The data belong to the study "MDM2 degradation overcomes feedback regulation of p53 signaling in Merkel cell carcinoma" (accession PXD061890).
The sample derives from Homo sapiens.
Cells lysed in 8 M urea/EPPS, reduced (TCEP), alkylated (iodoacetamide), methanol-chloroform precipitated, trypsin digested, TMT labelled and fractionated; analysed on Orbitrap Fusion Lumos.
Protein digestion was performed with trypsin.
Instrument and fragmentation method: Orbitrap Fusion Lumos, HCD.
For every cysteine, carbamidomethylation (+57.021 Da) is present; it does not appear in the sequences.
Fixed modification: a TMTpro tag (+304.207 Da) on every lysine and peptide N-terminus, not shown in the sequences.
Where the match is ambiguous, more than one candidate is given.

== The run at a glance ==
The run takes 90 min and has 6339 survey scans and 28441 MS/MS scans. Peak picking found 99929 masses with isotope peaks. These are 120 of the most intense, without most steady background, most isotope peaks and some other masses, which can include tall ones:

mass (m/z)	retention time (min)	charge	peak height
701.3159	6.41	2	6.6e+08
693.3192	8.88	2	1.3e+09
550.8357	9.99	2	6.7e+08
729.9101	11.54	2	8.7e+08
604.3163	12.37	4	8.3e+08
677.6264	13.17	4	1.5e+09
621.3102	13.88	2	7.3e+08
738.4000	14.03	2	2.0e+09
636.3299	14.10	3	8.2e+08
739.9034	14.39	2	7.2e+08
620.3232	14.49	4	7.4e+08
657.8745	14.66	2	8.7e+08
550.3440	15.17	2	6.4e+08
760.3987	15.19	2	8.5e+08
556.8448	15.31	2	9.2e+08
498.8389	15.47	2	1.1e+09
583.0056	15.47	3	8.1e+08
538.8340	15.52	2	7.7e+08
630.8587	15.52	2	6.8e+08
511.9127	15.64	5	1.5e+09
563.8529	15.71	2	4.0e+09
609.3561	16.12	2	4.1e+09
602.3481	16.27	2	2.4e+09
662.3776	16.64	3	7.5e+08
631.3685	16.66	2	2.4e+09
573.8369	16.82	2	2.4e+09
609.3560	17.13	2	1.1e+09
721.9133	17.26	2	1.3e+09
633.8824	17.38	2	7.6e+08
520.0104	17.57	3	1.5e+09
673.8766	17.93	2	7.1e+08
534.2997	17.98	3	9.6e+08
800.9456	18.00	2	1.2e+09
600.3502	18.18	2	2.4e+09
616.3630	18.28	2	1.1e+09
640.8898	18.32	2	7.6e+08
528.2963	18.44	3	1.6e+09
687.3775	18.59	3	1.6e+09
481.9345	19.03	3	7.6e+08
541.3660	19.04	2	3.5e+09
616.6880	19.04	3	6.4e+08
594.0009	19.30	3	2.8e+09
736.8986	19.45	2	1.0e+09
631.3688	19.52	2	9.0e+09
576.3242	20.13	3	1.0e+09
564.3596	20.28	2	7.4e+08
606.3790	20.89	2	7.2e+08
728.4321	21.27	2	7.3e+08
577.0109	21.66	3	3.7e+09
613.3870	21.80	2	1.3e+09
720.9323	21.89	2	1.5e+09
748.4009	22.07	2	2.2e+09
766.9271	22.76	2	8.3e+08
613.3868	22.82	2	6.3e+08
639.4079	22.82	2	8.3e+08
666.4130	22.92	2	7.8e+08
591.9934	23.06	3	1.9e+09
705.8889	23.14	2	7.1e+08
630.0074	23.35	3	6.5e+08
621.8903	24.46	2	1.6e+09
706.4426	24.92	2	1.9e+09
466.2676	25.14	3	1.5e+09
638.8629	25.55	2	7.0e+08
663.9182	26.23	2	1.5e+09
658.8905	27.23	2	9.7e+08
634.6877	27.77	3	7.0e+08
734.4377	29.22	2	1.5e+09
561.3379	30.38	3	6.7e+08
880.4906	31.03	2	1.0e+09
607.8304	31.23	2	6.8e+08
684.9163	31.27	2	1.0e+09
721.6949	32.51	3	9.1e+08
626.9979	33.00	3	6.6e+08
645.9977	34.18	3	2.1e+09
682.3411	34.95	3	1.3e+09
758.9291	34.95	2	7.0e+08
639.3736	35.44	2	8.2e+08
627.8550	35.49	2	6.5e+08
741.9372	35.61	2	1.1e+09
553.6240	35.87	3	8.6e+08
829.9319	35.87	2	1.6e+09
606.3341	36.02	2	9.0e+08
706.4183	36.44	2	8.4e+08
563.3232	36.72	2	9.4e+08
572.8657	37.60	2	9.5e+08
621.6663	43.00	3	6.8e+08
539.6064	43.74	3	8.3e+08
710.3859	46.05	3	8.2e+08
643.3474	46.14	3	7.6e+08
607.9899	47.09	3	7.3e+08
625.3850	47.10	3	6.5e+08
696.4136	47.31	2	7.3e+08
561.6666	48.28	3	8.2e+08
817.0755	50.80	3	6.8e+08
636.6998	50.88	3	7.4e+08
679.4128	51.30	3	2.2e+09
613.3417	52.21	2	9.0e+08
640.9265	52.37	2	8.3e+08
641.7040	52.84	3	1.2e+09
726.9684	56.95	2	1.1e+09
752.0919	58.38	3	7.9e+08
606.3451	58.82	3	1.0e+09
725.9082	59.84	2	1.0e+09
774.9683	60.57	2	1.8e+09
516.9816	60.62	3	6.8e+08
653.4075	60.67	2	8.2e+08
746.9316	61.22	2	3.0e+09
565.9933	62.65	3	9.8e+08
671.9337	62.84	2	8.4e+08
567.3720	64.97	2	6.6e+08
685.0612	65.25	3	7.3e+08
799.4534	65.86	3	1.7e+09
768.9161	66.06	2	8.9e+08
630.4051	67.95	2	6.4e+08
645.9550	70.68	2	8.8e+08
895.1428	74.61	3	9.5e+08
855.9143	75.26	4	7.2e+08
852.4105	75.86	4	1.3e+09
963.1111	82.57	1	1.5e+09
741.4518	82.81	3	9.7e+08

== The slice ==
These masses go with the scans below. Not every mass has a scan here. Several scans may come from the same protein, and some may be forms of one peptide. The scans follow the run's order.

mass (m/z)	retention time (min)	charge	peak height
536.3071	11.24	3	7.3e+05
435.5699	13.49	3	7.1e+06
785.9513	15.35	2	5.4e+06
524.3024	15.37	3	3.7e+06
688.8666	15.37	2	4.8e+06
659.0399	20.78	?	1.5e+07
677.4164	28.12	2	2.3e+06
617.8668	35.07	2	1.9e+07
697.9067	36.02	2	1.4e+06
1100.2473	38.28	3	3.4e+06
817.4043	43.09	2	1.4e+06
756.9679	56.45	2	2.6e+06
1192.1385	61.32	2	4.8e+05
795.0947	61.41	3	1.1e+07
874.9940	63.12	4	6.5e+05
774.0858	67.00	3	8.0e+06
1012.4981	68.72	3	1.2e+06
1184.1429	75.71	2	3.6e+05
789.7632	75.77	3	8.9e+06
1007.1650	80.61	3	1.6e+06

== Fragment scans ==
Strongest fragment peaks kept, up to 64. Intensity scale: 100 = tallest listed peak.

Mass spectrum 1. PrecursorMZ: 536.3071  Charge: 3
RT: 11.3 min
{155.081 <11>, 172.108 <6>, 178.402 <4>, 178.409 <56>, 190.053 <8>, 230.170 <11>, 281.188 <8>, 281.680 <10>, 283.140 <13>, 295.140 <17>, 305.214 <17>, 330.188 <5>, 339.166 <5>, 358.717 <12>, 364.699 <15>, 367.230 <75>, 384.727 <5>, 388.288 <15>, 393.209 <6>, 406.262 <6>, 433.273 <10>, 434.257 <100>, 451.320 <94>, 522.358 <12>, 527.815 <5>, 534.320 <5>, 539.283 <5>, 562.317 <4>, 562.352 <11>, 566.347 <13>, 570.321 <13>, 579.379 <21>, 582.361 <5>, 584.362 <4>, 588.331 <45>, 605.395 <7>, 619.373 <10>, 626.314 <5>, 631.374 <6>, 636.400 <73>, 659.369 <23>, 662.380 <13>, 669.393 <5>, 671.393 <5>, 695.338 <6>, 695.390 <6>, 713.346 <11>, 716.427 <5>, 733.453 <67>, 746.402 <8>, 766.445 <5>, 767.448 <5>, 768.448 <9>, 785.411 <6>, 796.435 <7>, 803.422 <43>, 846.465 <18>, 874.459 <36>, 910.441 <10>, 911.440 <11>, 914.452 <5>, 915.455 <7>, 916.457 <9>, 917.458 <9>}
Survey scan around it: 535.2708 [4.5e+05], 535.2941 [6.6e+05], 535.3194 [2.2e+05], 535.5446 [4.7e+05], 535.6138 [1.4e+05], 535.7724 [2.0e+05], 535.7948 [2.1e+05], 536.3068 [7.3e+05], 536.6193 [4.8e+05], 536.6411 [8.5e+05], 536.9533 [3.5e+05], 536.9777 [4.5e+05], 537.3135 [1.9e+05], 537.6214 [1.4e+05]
Best candidate: EPGASGAPGQK
Confidence: 99%
Protein: Zinc finger protein 581 (ZNF581, Q9P0T4)
Marked peaks: 155.081 is internal-PG, 281.680 is y2-NH3(2+), 283.140 is internal-PGQ, 305.214 is whole tag, 358.717 is y4-NH3(2+), 367.230 is y4(2+), 406.262 is a1, 434.257 is b1, 451.320 is y1, 562.352 is y2-NH3, 570.321 is b3-H2O, 579.379 is y2, 588.331 is b3, 619.373 is y3-NH3, 631.374 is a4, 636.400 is y3, 659.369 is b4, 716.427 is y4-NH3, 733.453 is y4, 746.402 is b5, 785.411 is b6-H2O, 803.422 is b6, 846.465 is a7, 874.459 is b7
Probably mixed in: SM(ox)SSVTEDK/3 at m/z 536.62, with 539.283 is b2, 566.347 is y2, 626.314 is b3, 695.390 is y3, 713.346 is b4, 796.435 is y4

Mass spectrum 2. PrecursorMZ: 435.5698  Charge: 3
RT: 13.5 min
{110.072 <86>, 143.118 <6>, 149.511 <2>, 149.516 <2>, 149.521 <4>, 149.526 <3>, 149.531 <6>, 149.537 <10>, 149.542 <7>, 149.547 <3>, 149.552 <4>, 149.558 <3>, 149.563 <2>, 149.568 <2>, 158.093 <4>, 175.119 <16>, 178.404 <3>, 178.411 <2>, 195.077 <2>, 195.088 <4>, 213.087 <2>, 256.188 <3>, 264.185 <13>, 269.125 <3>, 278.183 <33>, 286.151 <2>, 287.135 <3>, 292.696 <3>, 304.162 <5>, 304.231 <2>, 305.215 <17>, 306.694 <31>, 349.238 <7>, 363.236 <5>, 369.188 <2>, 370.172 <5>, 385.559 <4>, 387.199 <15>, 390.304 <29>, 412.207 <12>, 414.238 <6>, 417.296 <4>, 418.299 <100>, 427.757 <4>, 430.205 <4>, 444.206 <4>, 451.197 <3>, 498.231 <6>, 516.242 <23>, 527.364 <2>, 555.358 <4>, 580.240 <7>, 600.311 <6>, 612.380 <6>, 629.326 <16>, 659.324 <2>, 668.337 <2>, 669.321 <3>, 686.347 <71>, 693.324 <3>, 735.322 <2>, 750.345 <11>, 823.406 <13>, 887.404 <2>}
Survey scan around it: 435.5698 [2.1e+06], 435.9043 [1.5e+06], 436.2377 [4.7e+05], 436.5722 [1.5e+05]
Best candidate: LHGLEM(ox)ER
Confidence: 99%
Protein: Kinesin-like protein KIFC1 (KIFC1, Q9BW19)
Marked peaks: 110.072 is immonium H, 158.093 is y1-NH3, 175.119 is y1, 195.088 is internal-HG, 278.183 is b2(2+), 286.151 is y2-H2O, 287.135 is y2-NH3, 304.162 is y2, 305.215 is whole tag, 306.694 is b3(2+), 363.236 is b4(2+), 387.199 is y3-CH4SO, 390.304 is a1, 412.207 is y7-CH4SO(2+), 414.238 is precursor-CH4SO(3+), 418.299 is b1, 427.757 is b5(2+), 444.206 is y7(2+), 451.197 is y3, 516.242 is y4-CH4SO, 527.364 is a2, 555.358 is b2, 580.240 is y4, 612.380 is b3, 629.326 is y5-CH4SO, 686.347 is y6-CH4SO, 693.324 is y5, 750.345 is y6, 823.406 is y7-CH4SO, 887.404 is y7

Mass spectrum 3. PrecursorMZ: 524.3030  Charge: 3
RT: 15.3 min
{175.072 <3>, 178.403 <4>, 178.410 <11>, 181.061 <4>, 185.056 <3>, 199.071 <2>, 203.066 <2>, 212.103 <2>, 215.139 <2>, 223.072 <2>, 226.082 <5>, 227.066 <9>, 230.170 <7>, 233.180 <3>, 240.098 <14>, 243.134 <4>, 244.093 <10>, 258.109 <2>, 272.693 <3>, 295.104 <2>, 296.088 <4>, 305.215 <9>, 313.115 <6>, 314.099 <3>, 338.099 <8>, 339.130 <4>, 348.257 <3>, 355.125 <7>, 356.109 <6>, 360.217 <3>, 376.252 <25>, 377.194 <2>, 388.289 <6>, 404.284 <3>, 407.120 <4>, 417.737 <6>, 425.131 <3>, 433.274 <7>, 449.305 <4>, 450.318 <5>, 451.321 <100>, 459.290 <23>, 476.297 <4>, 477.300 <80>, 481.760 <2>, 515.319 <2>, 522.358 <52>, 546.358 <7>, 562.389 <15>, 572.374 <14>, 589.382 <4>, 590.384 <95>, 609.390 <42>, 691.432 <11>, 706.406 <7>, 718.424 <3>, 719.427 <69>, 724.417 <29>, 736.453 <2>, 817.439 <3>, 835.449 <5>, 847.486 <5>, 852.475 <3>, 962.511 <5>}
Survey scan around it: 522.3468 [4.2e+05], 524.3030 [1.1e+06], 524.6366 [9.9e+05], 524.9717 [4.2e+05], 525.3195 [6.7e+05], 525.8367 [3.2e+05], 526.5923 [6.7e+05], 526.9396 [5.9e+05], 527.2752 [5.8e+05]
Best candidate: ATLEQDSAK
Confidence: 99%
Protein: Early endosome antigen 1 (EEA1, Q15075)
Marked peaks: 175.072 is internal-DS-CO, 185.056 is internal-DS-H2O, 203.066 is internal-DS, 215.139 is internal-TL, 240.098 is internal-EQ-H2O, 243.134 is internal-LE, 244.093 is internal-QD, 258.109 is internal-EQ, 305.215 is whole tag, 348.257 is a1, 376.252 is b1, 417.737 is y5-H2O(2+), 449.305 is a2, 451.321 is y1, 459.290 is b2-H2O, 477.300 is b2, 522.358 is y2, 562.389 is a3, 572.374 is b3-H2O, 590.384 is b3, 609.390 is y3, 691.432 is a4, 706.406 is y4-H2O, 719.427 is b4, 724.417 is y4, 835.449 is y5-NH3, 847.486 is b5, 852.475 is y5, 962.511 is b6

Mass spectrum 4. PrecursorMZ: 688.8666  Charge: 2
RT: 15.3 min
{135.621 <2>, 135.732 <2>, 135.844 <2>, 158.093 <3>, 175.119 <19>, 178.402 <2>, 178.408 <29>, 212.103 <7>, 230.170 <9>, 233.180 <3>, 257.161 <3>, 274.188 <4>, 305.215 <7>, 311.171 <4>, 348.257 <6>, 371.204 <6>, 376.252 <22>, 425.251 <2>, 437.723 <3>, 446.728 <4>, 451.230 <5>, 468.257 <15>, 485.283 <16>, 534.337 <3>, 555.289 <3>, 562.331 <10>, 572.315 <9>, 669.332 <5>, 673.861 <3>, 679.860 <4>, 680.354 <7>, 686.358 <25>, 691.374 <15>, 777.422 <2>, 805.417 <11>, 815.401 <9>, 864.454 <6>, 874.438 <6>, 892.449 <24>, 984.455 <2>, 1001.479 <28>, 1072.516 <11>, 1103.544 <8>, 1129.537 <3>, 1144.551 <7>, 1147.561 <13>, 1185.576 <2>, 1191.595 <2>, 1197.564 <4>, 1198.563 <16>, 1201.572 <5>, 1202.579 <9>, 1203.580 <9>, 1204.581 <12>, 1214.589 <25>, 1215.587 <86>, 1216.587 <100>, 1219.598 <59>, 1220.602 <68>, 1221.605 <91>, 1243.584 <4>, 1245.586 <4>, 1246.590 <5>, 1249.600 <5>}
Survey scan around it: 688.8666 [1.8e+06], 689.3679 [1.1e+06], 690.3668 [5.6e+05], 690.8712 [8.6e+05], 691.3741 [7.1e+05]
Best candidate: AWENSPNVR
Confidence: 99%
Protein: Protein PRRC2C (PRRC2C, Q9Y520)
Marked peaks: 158.093 is y1-NH3, 175.119 is y1, 257.161 is y2-NH3, 274.188 is y2, 305.215 is whole tag, 311.171 is internal-PNV, 348.257 is a1, 371.204 is y3-NH3, 376.252 is b1, 468.257 is y4-NH3, 485.283 is y4, 534.337 is a2, 555.289 is y5-NH3, 562.331 is b2, 572.315 is y5, 669.332 is y6-NH3, 679.860 is precursor-H2O(2+), 680.354 is precursor-NH3(2+), 686.358 is y6, 691.374 is b3, 777.422 is a4, 805.417 is b4, 815.401 is y7, 864.454 is a5, 874.438 is b5-H2O, 892.449 is b5, 984.455 is y8-NH3, 1001.479 is y8, 1103.544 is b7, 1185.576 is b8-NH3

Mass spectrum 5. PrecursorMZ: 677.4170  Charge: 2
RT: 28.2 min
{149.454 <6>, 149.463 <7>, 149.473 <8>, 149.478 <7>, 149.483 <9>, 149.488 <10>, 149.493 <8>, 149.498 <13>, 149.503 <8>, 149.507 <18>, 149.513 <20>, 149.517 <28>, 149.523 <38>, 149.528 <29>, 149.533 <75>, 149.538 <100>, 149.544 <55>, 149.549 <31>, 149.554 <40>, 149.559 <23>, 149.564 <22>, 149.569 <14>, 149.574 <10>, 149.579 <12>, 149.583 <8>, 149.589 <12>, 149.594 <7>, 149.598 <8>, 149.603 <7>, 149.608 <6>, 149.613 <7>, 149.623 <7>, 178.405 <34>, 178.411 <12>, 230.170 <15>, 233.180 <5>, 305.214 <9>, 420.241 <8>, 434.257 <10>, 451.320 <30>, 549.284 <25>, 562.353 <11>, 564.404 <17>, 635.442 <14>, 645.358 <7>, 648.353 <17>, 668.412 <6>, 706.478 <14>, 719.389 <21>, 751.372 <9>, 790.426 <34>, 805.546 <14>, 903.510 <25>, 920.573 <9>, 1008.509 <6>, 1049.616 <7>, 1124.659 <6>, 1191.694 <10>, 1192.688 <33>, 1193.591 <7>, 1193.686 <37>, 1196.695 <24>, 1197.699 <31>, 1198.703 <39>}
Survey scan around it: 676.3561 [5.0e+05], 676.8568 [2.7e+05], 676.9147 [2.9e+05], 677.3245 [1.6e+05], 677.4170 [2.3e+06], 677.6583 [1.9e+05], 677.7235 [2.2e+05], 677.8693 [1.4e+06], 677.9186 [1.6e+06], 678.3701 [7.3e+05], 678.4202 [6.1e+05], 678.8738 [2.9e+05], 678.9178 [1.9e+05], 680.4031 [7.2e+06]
Best candidate: EDVAALK
Confidence: 99%
Protein: Ras and EF-hand domain-containing protein (RASEF, Q8IZ41)
Marked peaks: 305.214 is whole tag, 434.257 is b1, 451.320 is y1, 549.284 is b2, 564.404 is y2, 635.442 is y3, 648.353 is b3, 668.412 is precursor-H2O(2+), 706.478 is y4, 719.389 is b4, 790.426 is b5, 805.546 is y5, 903.510 is b6, 920.573 is y6

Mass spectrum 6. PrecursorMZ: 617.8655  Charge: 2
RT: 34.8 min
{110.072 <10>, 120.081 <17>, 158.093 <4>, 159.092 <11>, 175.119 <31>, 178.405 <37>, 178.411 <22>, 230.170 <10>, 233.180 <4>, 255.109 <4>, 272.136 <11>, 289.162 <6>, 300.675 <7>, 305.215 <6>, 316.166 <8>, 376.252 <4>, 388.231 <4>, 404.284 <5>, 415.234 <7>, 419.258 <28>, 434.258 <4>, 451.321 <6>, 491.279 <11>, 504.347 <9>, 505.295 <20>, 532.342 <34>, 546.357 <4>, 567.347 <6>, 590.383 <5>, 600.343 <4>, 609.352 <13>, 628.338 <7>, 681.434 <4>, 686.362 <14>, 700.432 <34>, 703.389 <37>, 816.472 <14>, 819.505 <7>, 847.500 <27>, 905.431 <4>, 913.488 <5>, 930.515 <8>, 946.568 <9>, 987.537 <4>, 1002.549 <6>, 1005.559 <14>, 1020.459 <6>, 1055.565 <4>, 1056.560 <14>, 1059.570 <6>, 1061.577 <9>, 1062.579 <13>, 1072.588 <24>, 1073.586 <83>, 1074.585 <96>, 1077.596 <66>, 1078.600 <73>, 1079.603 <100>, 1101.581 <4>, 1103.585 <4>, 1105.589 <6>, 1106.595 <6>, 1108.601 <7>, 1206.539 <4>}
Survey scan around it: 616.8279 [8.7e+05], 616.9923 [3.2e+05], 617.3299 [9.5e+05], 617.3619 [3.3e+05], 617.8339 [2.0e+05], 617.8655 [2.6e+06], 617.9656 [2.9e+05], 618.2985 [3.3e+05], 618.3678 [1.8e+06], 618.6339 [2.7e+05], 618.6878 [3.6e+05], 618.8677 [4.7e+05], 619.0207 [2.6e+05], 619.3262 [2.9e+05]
Best candidate: NLPAFVNR
Confidence: 99%
Protein: TELO2-interacting protein 2 (TTI2, Q6NXR4)
Marked peaks: 120.081 is immonium F, 158.093 is y1-NH3, 175.119 is y1, 272.136 is y2-NH3, 289.162 is y2, 305.215 is whole tag, 316.166 is internal-PAF, 388.231 is y3, 415.234 is internal-PAFV, 419.258 is b1, 504.347 is a2, 532.342 is b2, 609.352 is precursor-NH3(2+), 686.362 is y6-NH3, 700.432 is b4, 703.389 is y6, 816.472 is y7, 819.505 is a5, 847.500 is b5, 946.568 is b6

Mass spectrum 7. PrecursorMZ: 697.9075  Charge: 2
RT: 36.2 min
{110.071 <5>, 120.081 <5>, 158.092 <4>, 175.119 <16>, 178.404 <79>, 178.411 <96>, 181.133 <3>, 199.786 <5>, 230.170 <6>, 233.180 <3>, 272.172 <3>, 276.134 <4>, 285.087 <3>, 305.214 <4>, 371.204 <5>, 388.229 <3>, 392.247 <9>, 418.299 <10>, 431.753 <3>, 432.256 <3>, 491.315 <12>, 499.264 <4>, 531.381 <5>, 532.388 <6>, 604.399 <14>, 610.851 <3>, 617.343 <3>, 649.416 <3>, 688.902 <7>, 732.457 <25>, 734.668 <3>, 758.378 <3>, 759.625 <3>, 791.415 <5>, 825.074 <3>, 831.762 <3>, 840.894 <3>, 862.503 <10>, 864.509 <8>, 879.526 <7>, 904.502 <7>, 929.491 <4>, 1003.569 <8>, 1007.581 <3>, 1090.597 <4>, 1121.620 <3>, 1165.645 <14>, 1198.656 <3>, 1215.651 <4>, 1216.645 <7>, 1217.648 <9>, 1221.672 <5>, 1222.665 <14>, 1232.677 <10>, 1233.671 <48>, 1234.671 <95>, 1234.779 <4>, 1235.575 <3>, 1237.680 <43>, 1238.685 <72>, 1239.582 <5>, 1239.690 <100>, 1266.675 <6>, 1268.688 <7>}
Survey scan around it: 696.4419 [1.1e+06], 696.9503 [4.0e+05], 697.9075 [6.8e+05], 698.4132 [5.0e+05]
Best candidate: SVLQFQNVR
Confidence: 99%
Protein: Potassium voltage-gated channel subfamily B member 1 (KCNB1, Q14721) (or a close relative)
Marked peaks: 120.081 is immonium F, 158.092 is y1-NH3, 175.119 is y1, 305.214 is whole tag, 371.204 is y3-NH3, 388.229 is y3, 392.247 is b1, 491.315 is b2, 499.264 is y4-NH3, 604.399 is b3, 688.902 is precursor-H2O(2+), 732.457 is b4, 791.415 is y6, 862.503 is b5-NH3, 879.526 is b5, 904.502 is y7, 1003.569 is y8, 1007.581 is b6, 1121.620 is b7

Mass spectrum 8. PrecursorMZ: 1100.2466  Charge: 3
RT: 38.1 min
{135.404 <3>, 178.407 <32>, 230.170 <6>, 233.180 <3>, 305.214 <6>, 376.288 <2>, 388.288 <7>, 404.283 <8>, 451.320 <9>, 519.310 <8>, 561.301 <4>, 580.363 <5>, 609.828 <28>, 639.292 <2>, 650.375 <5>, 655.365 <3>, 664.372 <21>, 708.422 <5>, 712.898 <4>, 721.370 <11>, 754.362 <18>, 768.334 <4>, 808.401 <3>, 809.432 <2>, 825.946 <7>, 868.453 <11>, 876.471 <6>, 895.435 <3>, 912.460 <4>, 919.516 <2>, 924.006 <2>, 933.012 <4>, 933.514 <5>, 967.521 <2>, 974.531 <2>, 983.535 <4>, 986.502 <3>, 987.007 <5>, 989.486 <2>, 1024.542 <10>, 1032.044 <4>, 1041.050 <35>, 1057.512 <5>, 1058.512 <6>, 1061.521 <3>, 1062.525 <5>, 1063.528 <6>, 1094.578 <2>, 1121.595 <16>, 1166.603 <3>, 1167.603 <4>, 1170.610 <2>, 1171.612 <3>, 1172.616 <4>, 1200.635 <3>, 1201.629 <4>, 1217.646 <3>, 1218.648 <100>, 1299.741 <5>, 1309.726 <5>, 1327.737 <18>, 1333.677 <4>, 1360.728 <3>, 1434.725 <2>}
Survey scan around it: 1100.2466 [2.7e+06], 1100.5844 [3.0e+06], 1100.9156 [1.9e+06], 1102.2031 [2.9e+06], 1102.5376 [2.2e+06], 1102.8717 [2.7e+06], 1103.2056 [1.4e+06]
Best candidate: VDSDSSKPPETLTDPPGVCQEK
Confidence: 99%
Protein: Protein PRRC2C (PRRC2C, Q9Y520)
Marked peaks: 305.214 is whole tag, 376.288 is a1, 404.283 is b1, 451.320 is y1, 519.310 is b2, 561.301 is y7(2+), 580.363 is y2, 609.828 is y8(2+), 639.292 is internal-PPGVCQ, 655.365 is b7-H2O(2+), 664.372 is b7(2+), 708.422 is y3, 712.898 is b8(2+), 721.370 is b4, 808.401 is b5, 825.946 is b10(2+), 868.453 is y4, 876.471 is b11(2+), 895.435 is b6, 924.006 is b12-H2O(2+), 933.012 is b12(2+), 933.514 is b12(2+)+i, 967.521 is y5, 974.531 is b13-H2O(2+), 983.535 is b13(2+), 986.502 is y15(2+), 987.007 is y15(2+)+i, 1024.542 is y6, 1032.044 is b14-H2O(2+), 1041.050 is b14(2+), 1094.578 is precursor-NH3(3+), 1121.595 is y7, 1166.603 is b17(2+), 1200.635 is y8-H2O, 1201.629 is y8-NH3, 1218.648 is y8, 1299.741 is a7, 1309.726 is b7-H2O, 1327.737 is b7, 1333.677 is y9, 1434.725 is y10

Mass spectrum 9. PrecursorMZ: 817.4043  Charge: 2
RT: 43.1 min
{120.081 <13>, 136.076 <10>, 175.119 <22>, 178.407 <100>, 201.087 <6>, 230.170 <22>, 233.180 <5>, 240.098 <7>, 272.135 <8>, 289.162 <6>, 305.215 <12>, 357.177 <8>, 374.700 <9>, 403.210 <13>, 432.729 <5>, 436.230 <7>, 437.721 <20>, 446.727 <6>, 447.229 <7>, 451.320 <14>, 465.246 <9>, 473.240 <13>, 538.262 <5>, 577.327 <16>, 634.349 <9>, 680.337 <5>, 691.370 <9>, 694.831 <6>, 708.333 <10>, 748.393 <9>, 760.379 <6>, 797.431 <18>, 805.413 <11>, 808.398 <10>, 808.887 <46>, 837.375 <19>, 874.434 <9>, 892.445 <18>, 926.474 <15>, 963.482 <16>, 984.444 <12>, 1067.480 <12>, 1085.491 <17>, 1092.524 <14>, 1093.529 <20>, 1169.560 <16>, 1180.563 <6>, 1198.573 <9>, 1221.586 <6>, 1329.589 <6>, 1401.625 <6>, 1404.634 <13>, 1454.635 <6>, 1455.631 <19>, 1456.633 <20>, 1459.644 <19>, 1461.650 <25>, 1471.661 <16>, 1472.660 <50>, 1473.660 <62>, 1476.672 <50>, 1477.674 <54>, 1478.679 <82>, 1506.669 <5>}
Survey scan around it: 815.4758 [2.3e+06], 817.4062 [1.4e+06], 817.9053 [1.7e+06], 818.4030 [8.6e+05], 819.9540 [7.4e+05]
Best candidate: CNEEFTIFNR
Confidence: 99%
Protein: Cohesin subunit SA-2 (STAG2, Q8N3U4)
Marked peaks: 120.081 is immonium F, 175.119 is y1, 272.135 is y2-NH3, 289.162 is y2, 305.215 is whole tag, 436.230 is y3, 465.246 is b1, 680.337 is a3, 708.333 is b3, 797.431 is y6, 808.398 is precursor-H2O(2+), 808.887 is precursor-NH3(2+), 837.375 is b4, 926.474 is y7, 984.444 is b5, 1067.480 is b6-H2O, 1085.491 is b6, 1169.560 is y9, 1180.563 is b7-H2O, 1198.573 is b7

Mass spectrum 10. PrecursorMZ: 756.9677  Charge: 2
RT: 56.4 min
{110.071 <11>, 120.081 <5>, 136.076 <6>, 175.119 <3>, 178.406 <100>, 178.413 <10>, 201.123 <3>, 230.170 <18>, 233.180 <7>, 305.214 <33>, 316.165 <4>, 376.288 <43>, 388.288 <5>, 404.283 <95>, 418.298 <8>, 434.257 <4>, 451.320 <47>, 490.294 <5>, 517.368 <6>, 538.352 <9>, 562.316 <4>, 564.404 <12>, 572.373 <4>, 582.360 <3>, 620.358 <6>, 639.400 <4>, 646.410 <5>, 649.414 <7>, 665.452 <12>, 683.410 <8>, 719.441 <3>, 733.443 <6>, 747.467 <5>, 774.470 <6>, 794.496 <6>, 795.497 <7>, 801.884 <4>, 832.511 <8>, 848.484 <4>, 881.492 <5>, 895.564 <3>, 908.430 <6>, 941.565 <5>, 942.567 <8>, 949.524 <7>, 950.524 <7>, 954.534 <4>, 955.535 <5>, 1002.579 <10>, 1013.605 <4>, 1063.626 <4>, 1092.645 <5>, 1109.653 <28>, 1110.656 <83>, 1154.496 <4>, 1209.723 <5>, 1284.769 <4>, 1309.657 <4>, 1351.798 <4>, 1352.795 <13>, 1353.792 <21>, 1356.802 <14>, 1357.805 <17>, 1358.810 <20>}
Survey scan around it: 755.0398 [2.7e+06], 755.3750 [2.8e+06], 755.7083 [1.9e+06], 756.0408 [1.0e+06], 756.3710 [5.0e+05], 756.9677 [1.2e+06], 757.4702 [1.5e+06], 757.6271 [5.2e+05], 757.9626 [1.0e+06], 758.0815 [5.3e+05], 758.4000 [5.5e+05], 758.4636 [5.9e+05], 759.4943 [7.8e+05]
Best candidate: VPAFETLK
Confidence: 99%
Protein: FAD-dependent oxidoreductase domain-containing protein 1 (FOXRED1, Q96CU9)
Marked peaks: 120.081 is immonium F, 305.214 is whole tag, 316.165 is internal-PAF, 376.288 is a1, 404.283 is b1, 451.320 is y1, 564.404 is y2, 572.373 is b3, 665.452 is y3, 719.441 is b4, 794.496 is y4, 848.484 is b5, 941.565 is y5, 949.524 is b6, 950.524 is b6+i, 1109.653 is y7

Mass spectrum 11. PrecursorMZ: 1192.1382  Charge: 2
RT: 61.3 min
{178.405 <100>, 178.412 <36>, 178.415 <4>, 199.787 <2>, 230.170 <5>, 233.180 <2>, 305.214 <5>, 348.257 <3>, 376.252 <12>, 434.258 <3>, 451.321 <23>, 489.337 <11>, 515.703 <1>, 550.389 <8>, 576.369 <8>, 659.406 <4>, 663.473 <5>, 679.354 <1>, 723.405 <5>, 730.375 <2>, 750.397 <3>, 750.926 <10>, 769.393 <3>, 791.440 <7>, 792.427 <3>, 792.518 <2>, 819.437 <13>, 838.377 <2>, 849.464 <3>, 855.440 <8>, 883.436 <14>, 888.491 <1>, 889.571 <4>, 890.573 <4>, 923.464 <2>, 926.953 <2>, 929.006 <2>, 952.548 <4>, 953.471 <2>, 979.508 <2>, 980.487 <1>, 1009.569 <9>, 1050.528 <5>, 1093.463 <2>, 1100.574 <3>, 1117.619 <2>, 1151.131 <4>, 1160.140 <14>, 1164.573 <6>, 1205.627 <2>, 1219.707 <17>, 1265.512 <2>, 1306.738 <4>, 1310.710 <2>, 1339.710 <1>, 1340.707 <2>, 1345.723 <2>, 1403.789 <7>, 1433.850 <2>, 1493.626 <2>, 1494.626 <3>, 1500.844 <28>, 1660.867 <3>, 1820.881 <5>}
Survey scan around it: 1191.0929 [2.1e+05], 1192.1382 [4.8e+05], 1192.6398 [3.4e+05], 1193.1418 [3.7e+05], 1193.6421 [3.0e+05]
Best candidate: ALSM(ox)CPPSPLGCELVK
Confidence: 99%
Protein: Insulin-like growth factor-binding protein 5 (IGFBP5, P24593)
Marked peaks: 305.214 is whole tag, 348.257 is a1, 376.252 is b1, 451.321 is y1, 489.337 is b2, 550.389 is y2, 576.369 is b3, 659.406 is b4-CH4SO, 663.473 is y3, 723.405 is b4, 750.926 is y11(2+), 792.518 is y4, 819.437 is b5-CH4SO, 855.440 is a5, 883.436 is b5, 952.548 is y5, 980.487 is b6, 1009.569 is y6, 1100.574 is b8-CH4SO, 1160.140 is precursor-CH4SO(2+), 1164.573 is b8, 1219.707 is y8, 1306.738 is y9, 1310.710 is b10-CH4SO, 1403.789 is y10, 1500.844 is y11, 1660.867 is y12

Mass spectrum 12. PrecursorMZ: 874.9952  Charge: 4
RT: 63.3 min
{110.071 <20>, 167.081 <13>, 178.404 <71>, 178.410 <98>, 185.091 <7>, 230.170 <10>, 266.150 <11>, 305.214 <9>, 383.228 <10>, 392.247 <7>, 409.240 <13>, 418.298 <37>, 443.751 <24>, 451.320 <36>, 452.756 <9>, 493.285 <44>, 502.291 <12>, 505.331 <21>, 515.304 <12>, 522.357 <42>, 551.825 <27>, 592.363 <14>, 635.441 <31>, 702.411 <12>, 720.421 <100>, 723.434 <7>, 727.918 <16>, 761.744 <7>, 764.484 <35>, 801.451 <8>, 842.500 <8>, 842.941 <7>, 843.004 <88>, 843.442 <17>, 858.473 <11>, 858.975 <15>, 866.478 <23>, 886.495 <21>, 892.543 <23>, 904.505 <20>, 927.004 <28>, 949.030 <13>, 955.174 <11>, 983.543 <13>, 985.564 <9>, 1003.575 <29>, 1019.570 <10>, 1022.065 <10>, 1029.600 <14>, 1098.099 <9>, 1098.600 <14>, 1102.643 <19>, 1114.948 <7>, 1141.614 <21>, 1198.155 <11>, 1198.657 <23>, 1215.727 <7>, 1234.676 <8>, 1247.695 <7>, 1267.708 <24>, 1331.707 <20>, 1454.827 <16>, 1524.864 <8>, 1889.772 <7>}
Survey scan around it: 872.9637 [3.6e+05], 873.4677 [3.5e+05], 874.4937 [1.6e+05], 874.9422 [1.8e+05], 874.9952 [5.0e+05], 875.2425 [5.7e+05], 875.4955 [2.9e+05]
Best candidate: SLSQPSVVLSGTAIHNFPTVQHQELAK
Confidence: 99%
Protein: Protein PRRC2C (PRRC2C, Q9Y520)
Marked peaks: 110.071 is immonium H, 167.081 is internal-PS-H2O, 185.091 is internal-PS, 305.214 is whole tag, 383.228 is internal-PSVV, 392.247 is b1, 451.320 is y1, 505.331 is b2, 515.304 is y6(2+), 522.357 is y2, 592.363 is b3, 635.441 is y3, 702.411 is b4-H2O, 720.421 is b4, 727.918 is y10(2+), 764.484 is y4, 801.451 is y11(2+), 858.473 is y12(2+), 858.975 is y12(2+)+i, 886.495 is b6-H2O, 892.543 is y5, 904.505 is b6, 927.004 is y13(2+), 983.543 is y14(2+), 985.564 is b7-H2O, 1003.575 is b7, 1022.065 is b17(2+), 1029.600 is y6, 1098.099 is y17(2+), 1098.600 is y17(2+)+i, 1102.643 is b8, 1141.614 is y18(2+), 1198.155 is y19(2+), 1198.657 is y19(2+)+i, 1215.727 is b9, 1234.676 is b21(2+), 1247.695 is y20(2+), 1454.827 is y10

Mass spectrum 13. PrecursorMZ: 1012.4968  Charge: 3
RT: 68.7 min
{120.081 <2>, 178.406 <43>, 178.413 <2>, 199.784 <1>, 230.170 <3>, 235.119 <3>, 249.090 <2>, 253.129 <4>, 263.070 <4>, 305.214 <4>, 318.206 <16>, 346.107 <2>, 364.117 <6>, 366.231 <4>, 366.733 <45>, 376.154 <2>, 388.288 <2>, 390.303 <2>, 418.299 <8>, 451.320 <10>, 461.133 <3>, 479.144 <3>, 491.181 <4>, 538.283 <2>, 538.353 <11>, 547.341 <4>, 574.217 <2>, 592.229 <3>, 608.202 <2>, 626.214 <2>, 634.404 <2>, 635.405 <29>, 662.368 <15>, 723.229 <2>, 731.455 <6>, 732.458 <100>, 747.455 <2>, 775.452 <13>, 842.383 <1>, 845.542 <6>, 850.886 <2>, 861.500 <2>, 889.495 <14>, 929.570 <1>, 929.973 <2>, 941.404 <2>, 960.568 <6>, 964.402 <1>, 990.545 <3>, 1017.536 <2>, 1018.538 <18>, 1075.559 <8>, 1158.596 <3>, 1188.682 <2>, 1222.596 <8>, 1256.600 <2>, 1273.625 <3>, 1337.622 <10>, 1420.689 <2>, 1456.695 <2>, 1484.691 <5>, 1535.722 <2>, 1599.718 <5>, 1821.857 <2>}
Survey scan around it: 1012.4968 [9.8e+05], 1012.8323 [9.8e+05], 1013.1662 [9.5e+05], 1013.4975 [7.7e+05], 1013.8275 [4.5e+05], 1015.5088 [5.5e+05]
Best candidate: IEDLNEGM(ox)DFDTM(ox)DIDLPPSK
Confidence: 99%
Protein: Cohesin subunit SA-2 (STAG2, Q8N3U4)
Marked peaks: 120.081 is immonium F, 249.090 is internal-TM(ox), 263.070 is internal-M(ox)D, 305.214 is whole tag, 318.206 is y3(2+), 346.107 is internal-DTM(ox)-H2O, 364.117 is internal-DTM(ox), 366.733 is y4(2+), 376.154 is internal-M(ox)DI, 390.303 is a1, 418.299 is b1, 451.320 is y1, 479.144 is internal-DTM(ox)D, 491.181 is internal-M(ox)DID, 538.353 is y2, 547.341 is b2, 635.405 is y3, 662.368 is b3, 732.458 is y4, 747.455 is a4, 775.452 is b4, 845.542 is y5, 861.500 is a5, 889.495 is b5, 960.568 is y6, 990.545 is a6, 1018.538 is b6, 1075.559 is b7, 1158.596 is b8-CH4SO, 1188.682 is y8, 1222.596 is b8, 1273.625 is b9-CH4SO, 1337.622 is b9, 1420.689 is b10-CH4SO, 1456.695 is a10, 1484.691 is b10, 1535.722 is b11-CH4SO, 1599.718 is b11

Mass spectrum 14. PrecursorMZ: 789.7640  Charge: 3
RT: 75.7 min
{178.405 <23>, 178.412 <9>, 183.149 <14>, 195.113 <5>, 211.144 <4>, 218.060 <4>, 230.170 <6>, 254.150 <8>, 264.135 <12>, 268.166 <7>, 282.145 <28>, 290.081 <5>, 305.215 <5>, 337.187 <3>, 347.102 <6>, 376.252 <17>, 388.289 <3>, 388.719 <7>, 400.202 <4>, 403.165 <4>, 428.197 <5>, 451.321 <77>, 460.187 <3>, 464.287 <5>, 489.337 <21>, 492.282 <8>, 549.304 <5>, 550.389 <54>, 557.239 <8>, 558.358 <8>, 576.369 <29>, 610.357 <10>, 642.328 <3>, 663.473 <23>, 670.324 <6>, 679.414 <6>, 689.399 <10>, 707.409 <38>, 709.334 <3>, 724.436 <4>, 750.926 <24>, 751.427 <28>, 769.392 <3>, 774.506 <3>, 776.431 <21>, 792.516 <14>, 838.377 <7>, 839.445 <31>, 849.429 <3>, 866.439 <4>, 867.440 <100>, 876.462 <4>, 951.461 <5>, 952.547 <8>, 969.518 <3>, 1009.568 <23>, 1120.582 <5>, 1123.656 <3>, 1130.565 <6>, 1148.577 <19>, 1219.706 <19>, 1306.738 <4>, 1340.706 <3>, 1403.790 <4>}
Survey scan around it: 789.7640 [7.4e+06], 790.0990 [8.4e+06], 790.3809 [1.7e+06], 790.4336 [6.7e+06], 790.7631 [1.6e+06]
Compared with scan 11, the neutral mass is about 15.99 Da lighter. The peaks in common include that scan's y3, y4, y5, y6, y8, y9, y10 and y11(2+). Moved by the same mass: scan 11's b4 to 707.409, b5 to 867.440, b8 to 1148.577.
Best candidate: ALSMCPPSPLGCELVK
Confidence: 99%
Protein: Insulin-like growth factor-binding protein 5 (IGFBP5, P24593)
Marked peaks: 183.149 is internal-PL-CO, 195.113 is internal-PP, 211.144 is internal-PL, 218.060 is internal-GC, 264.135 is internal-PPS-H2O, 268.166 is internal-PLG, 282.145 is internal-PPS, 290.081 is internal-CE, 305.215 is whole tag, 347.102 is internal-GCE, 376.252 is b1, 403.165 is internal-CEL, 428.197 is internal-PLGC, 451.321 is y1, 460.187 is internal-LGCE, 489.337 is b2, 492.282 is internal-PPSPL, 549.304 is internal-PPSPLG, 550.389 is y2, 557.239 is internal-PLGCE, 558.358 is b3-H2O, 576.369 is b3, 610.357 is y8(2+), 663.473 is y3, 670.324 is internal-PLGCEL, 679.414 is a4, 689.399 is b4-H2O, 707.409 is b4, 750.926 is y11(2+), 751.427 is y11(2+)+i, 774.506 is y4-H2O, 792.516 is y4, 839.445 is a5, 849.429 is b5-H2O, 867.440 is b5, 952.547 is y5, 1009.568 is y6, 1120.582 is a8, 1130.565 is b8-H2O, 1148.577 is b8, 1219.706 is y8, 1306.738 is y9, 1340.706 is b10-H2O, 1403.790 is y10

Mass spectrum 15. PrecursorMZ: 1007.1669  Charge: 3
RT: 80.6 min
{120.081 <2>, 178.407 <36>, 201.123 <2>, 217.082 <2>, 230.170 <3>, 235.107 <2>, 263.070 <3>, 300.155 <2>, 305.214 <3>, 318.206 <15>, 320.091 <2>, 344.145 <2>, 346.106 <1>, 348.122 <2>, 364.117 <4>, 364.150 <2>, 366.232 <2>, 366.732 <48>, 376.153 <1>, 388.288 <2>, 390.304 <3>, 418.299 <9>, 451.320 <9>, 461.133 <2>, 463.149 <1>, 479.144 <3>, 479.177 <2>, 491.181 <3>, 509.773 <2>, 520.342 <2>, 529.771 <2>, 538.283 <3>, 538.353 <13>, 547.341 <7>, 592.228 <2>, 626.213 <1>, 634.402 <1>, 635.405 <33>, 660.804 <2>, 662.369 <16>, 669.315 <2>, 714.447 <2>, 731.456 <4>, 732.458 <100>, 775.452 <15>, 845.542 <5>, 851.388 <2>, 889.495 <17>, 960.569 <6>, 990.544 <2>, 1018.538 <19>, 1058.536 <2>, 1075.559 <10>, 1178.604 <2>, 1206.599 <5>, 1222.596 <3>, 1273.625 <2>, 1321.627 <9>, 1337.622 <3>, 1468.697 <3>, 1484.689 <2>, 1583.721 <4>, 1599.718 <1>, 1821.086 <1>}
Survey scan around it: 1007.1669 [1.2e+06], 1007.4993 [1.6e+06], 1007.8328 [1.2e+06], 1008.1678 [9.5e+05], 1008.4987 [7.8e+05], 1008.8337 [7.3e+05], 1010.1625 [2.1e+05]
Against scan 13, the neutral mass is about 15.99 Da lighter. Recurring here: that scan's y1, y2, y3, y3(2+), y4, y4(2+), y5 and y6. Shifted by that mass: scan 13's b8 to 1206.599, b9 to 1321.627, b10 to 1468.697, b11 to 1583.721.
Best candidate: IEDLNEGMDFDTM(ox)DIDLPPSK
Confidence: 60%
Next best: IEDLNEGM(ox)DFDTMDIDLPPSK - 35%
Protein: Cohesin subunit SA-2 (STAG2, Q8N3U4)
Marked peaks (top candidate): 120.081 is immonium F, 217.082 is internal-DT, 263.070 is internal-M(ox)D, 305.214 is whole tag, 318.206 is y3(2+), 344.145 is internal-DID, 346.106 is internal-DTM(ox)-H2O, 364.117 is internal-DTM(ox), 364.150 is internal-FDT, 366.732 is y4(2+), 376.153 is internal-M(ox)DI, 390.304 is a1, 418.299 is b1, 451.320 is y1, 479.144 is internal-DTM(ox)D, 479.177 is internal-DFDT, 491.181 is internal-M(ox)DID, 520.342 is y2-H2O, 538.353 is y2, 547.341 is b2, 635.405 is y3, 662.369 is b3, 714.447 is y4-H2O, 732.458 is y4, 775.452 is b4, 845.542 is y5, 889.495 is b5, 960.569 is y6, 990.544 is a6, 1018.538 is b6, 1058.536 is b7-NH3, 1075.559 is b7, 1178.604 is a8, 1206.599 is b8, 1321.627 is b9, 1468.697 is b10, 1583.721 is b11

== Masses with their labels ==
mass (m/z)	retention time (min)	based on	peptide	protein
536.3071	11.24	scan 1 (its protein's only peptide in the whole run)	EPGASGAPGQK	ZNF581 (rests on one peptide)
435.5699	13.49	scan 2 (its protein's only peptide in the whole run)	LHGLEM(ox)ER	KIFC1 (rests on one peptide)
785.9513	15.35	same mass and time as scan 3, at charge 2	ATLEQDSAK	EEA1
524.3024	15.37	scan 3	ATLEQDSAK	EEA1
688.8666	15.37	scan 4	AWENSPNVR	PRRC2C
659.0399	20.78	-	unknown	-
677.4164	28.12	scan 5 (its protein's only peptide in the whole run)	EDVAALK	RASEF (rests on one peptide)
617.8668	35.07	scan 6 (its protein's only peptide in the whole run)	NLPAFVNR	TTI2 (rests on one peptide)
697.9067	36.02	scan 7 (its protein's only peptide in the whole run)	SVLQFQNVR	KCNB1 (or a close relative) (rests on one peptide)
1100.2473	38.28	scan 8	VDSDSSKPPETLTDPPGVCQEK	PRRC2C
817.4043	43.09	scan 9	CNEEFTIFNR	STAG2
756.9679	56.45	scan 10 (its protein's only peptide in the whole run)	VPAFETLK	FOXRED1 (rests on one peptide)
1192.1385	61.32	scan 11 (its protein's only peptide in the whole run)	ALSM(ox)CPPSPLGCELVK	IGFBP5 (rests on one peptide)
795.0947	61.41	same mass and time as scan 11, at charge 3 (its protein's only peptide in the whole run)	ALSM(ox)CPPSPLGCELVK	IGFBP5 (rests on one peptide)
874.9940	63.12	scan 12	SLSQPSVVLSGTAIHNFPTVQHQELAK	PRRC2C
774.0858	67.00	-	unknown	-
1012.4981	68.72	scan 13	IEDLNEGM(ox)DFDTM(ox)DIDLPPSK	STAG2
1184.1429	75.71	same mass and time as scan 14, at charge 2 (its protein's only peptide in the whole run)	ALSMCPPSPLGCELVK	IGFBP5 (rests on one peptide)
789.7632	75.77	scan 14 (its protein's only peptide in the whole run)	ALSMCPPSPLGCELVK	IGFBP5 (rests on one peptide)
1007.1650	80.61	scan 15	IEDLNEGMDFDTM(ox)DIDLPPSK (site uncertain)	STAG2

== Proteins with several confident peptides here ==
- Scans 4, 8 and 12: 3 peptides of Protein PRRC2C (PRRC2C, Q9Y520). These scans cover residues 2256-2264, 2477-2503 and 2842-2863 of its 2896 residues.
- Scans 9, 13 and 15: 2 peptides of Cohesin subunit SA-2 (STAG2, Q8N3U4). These scans cover residues 640-649 and 1182-1202 of its 1231 residues.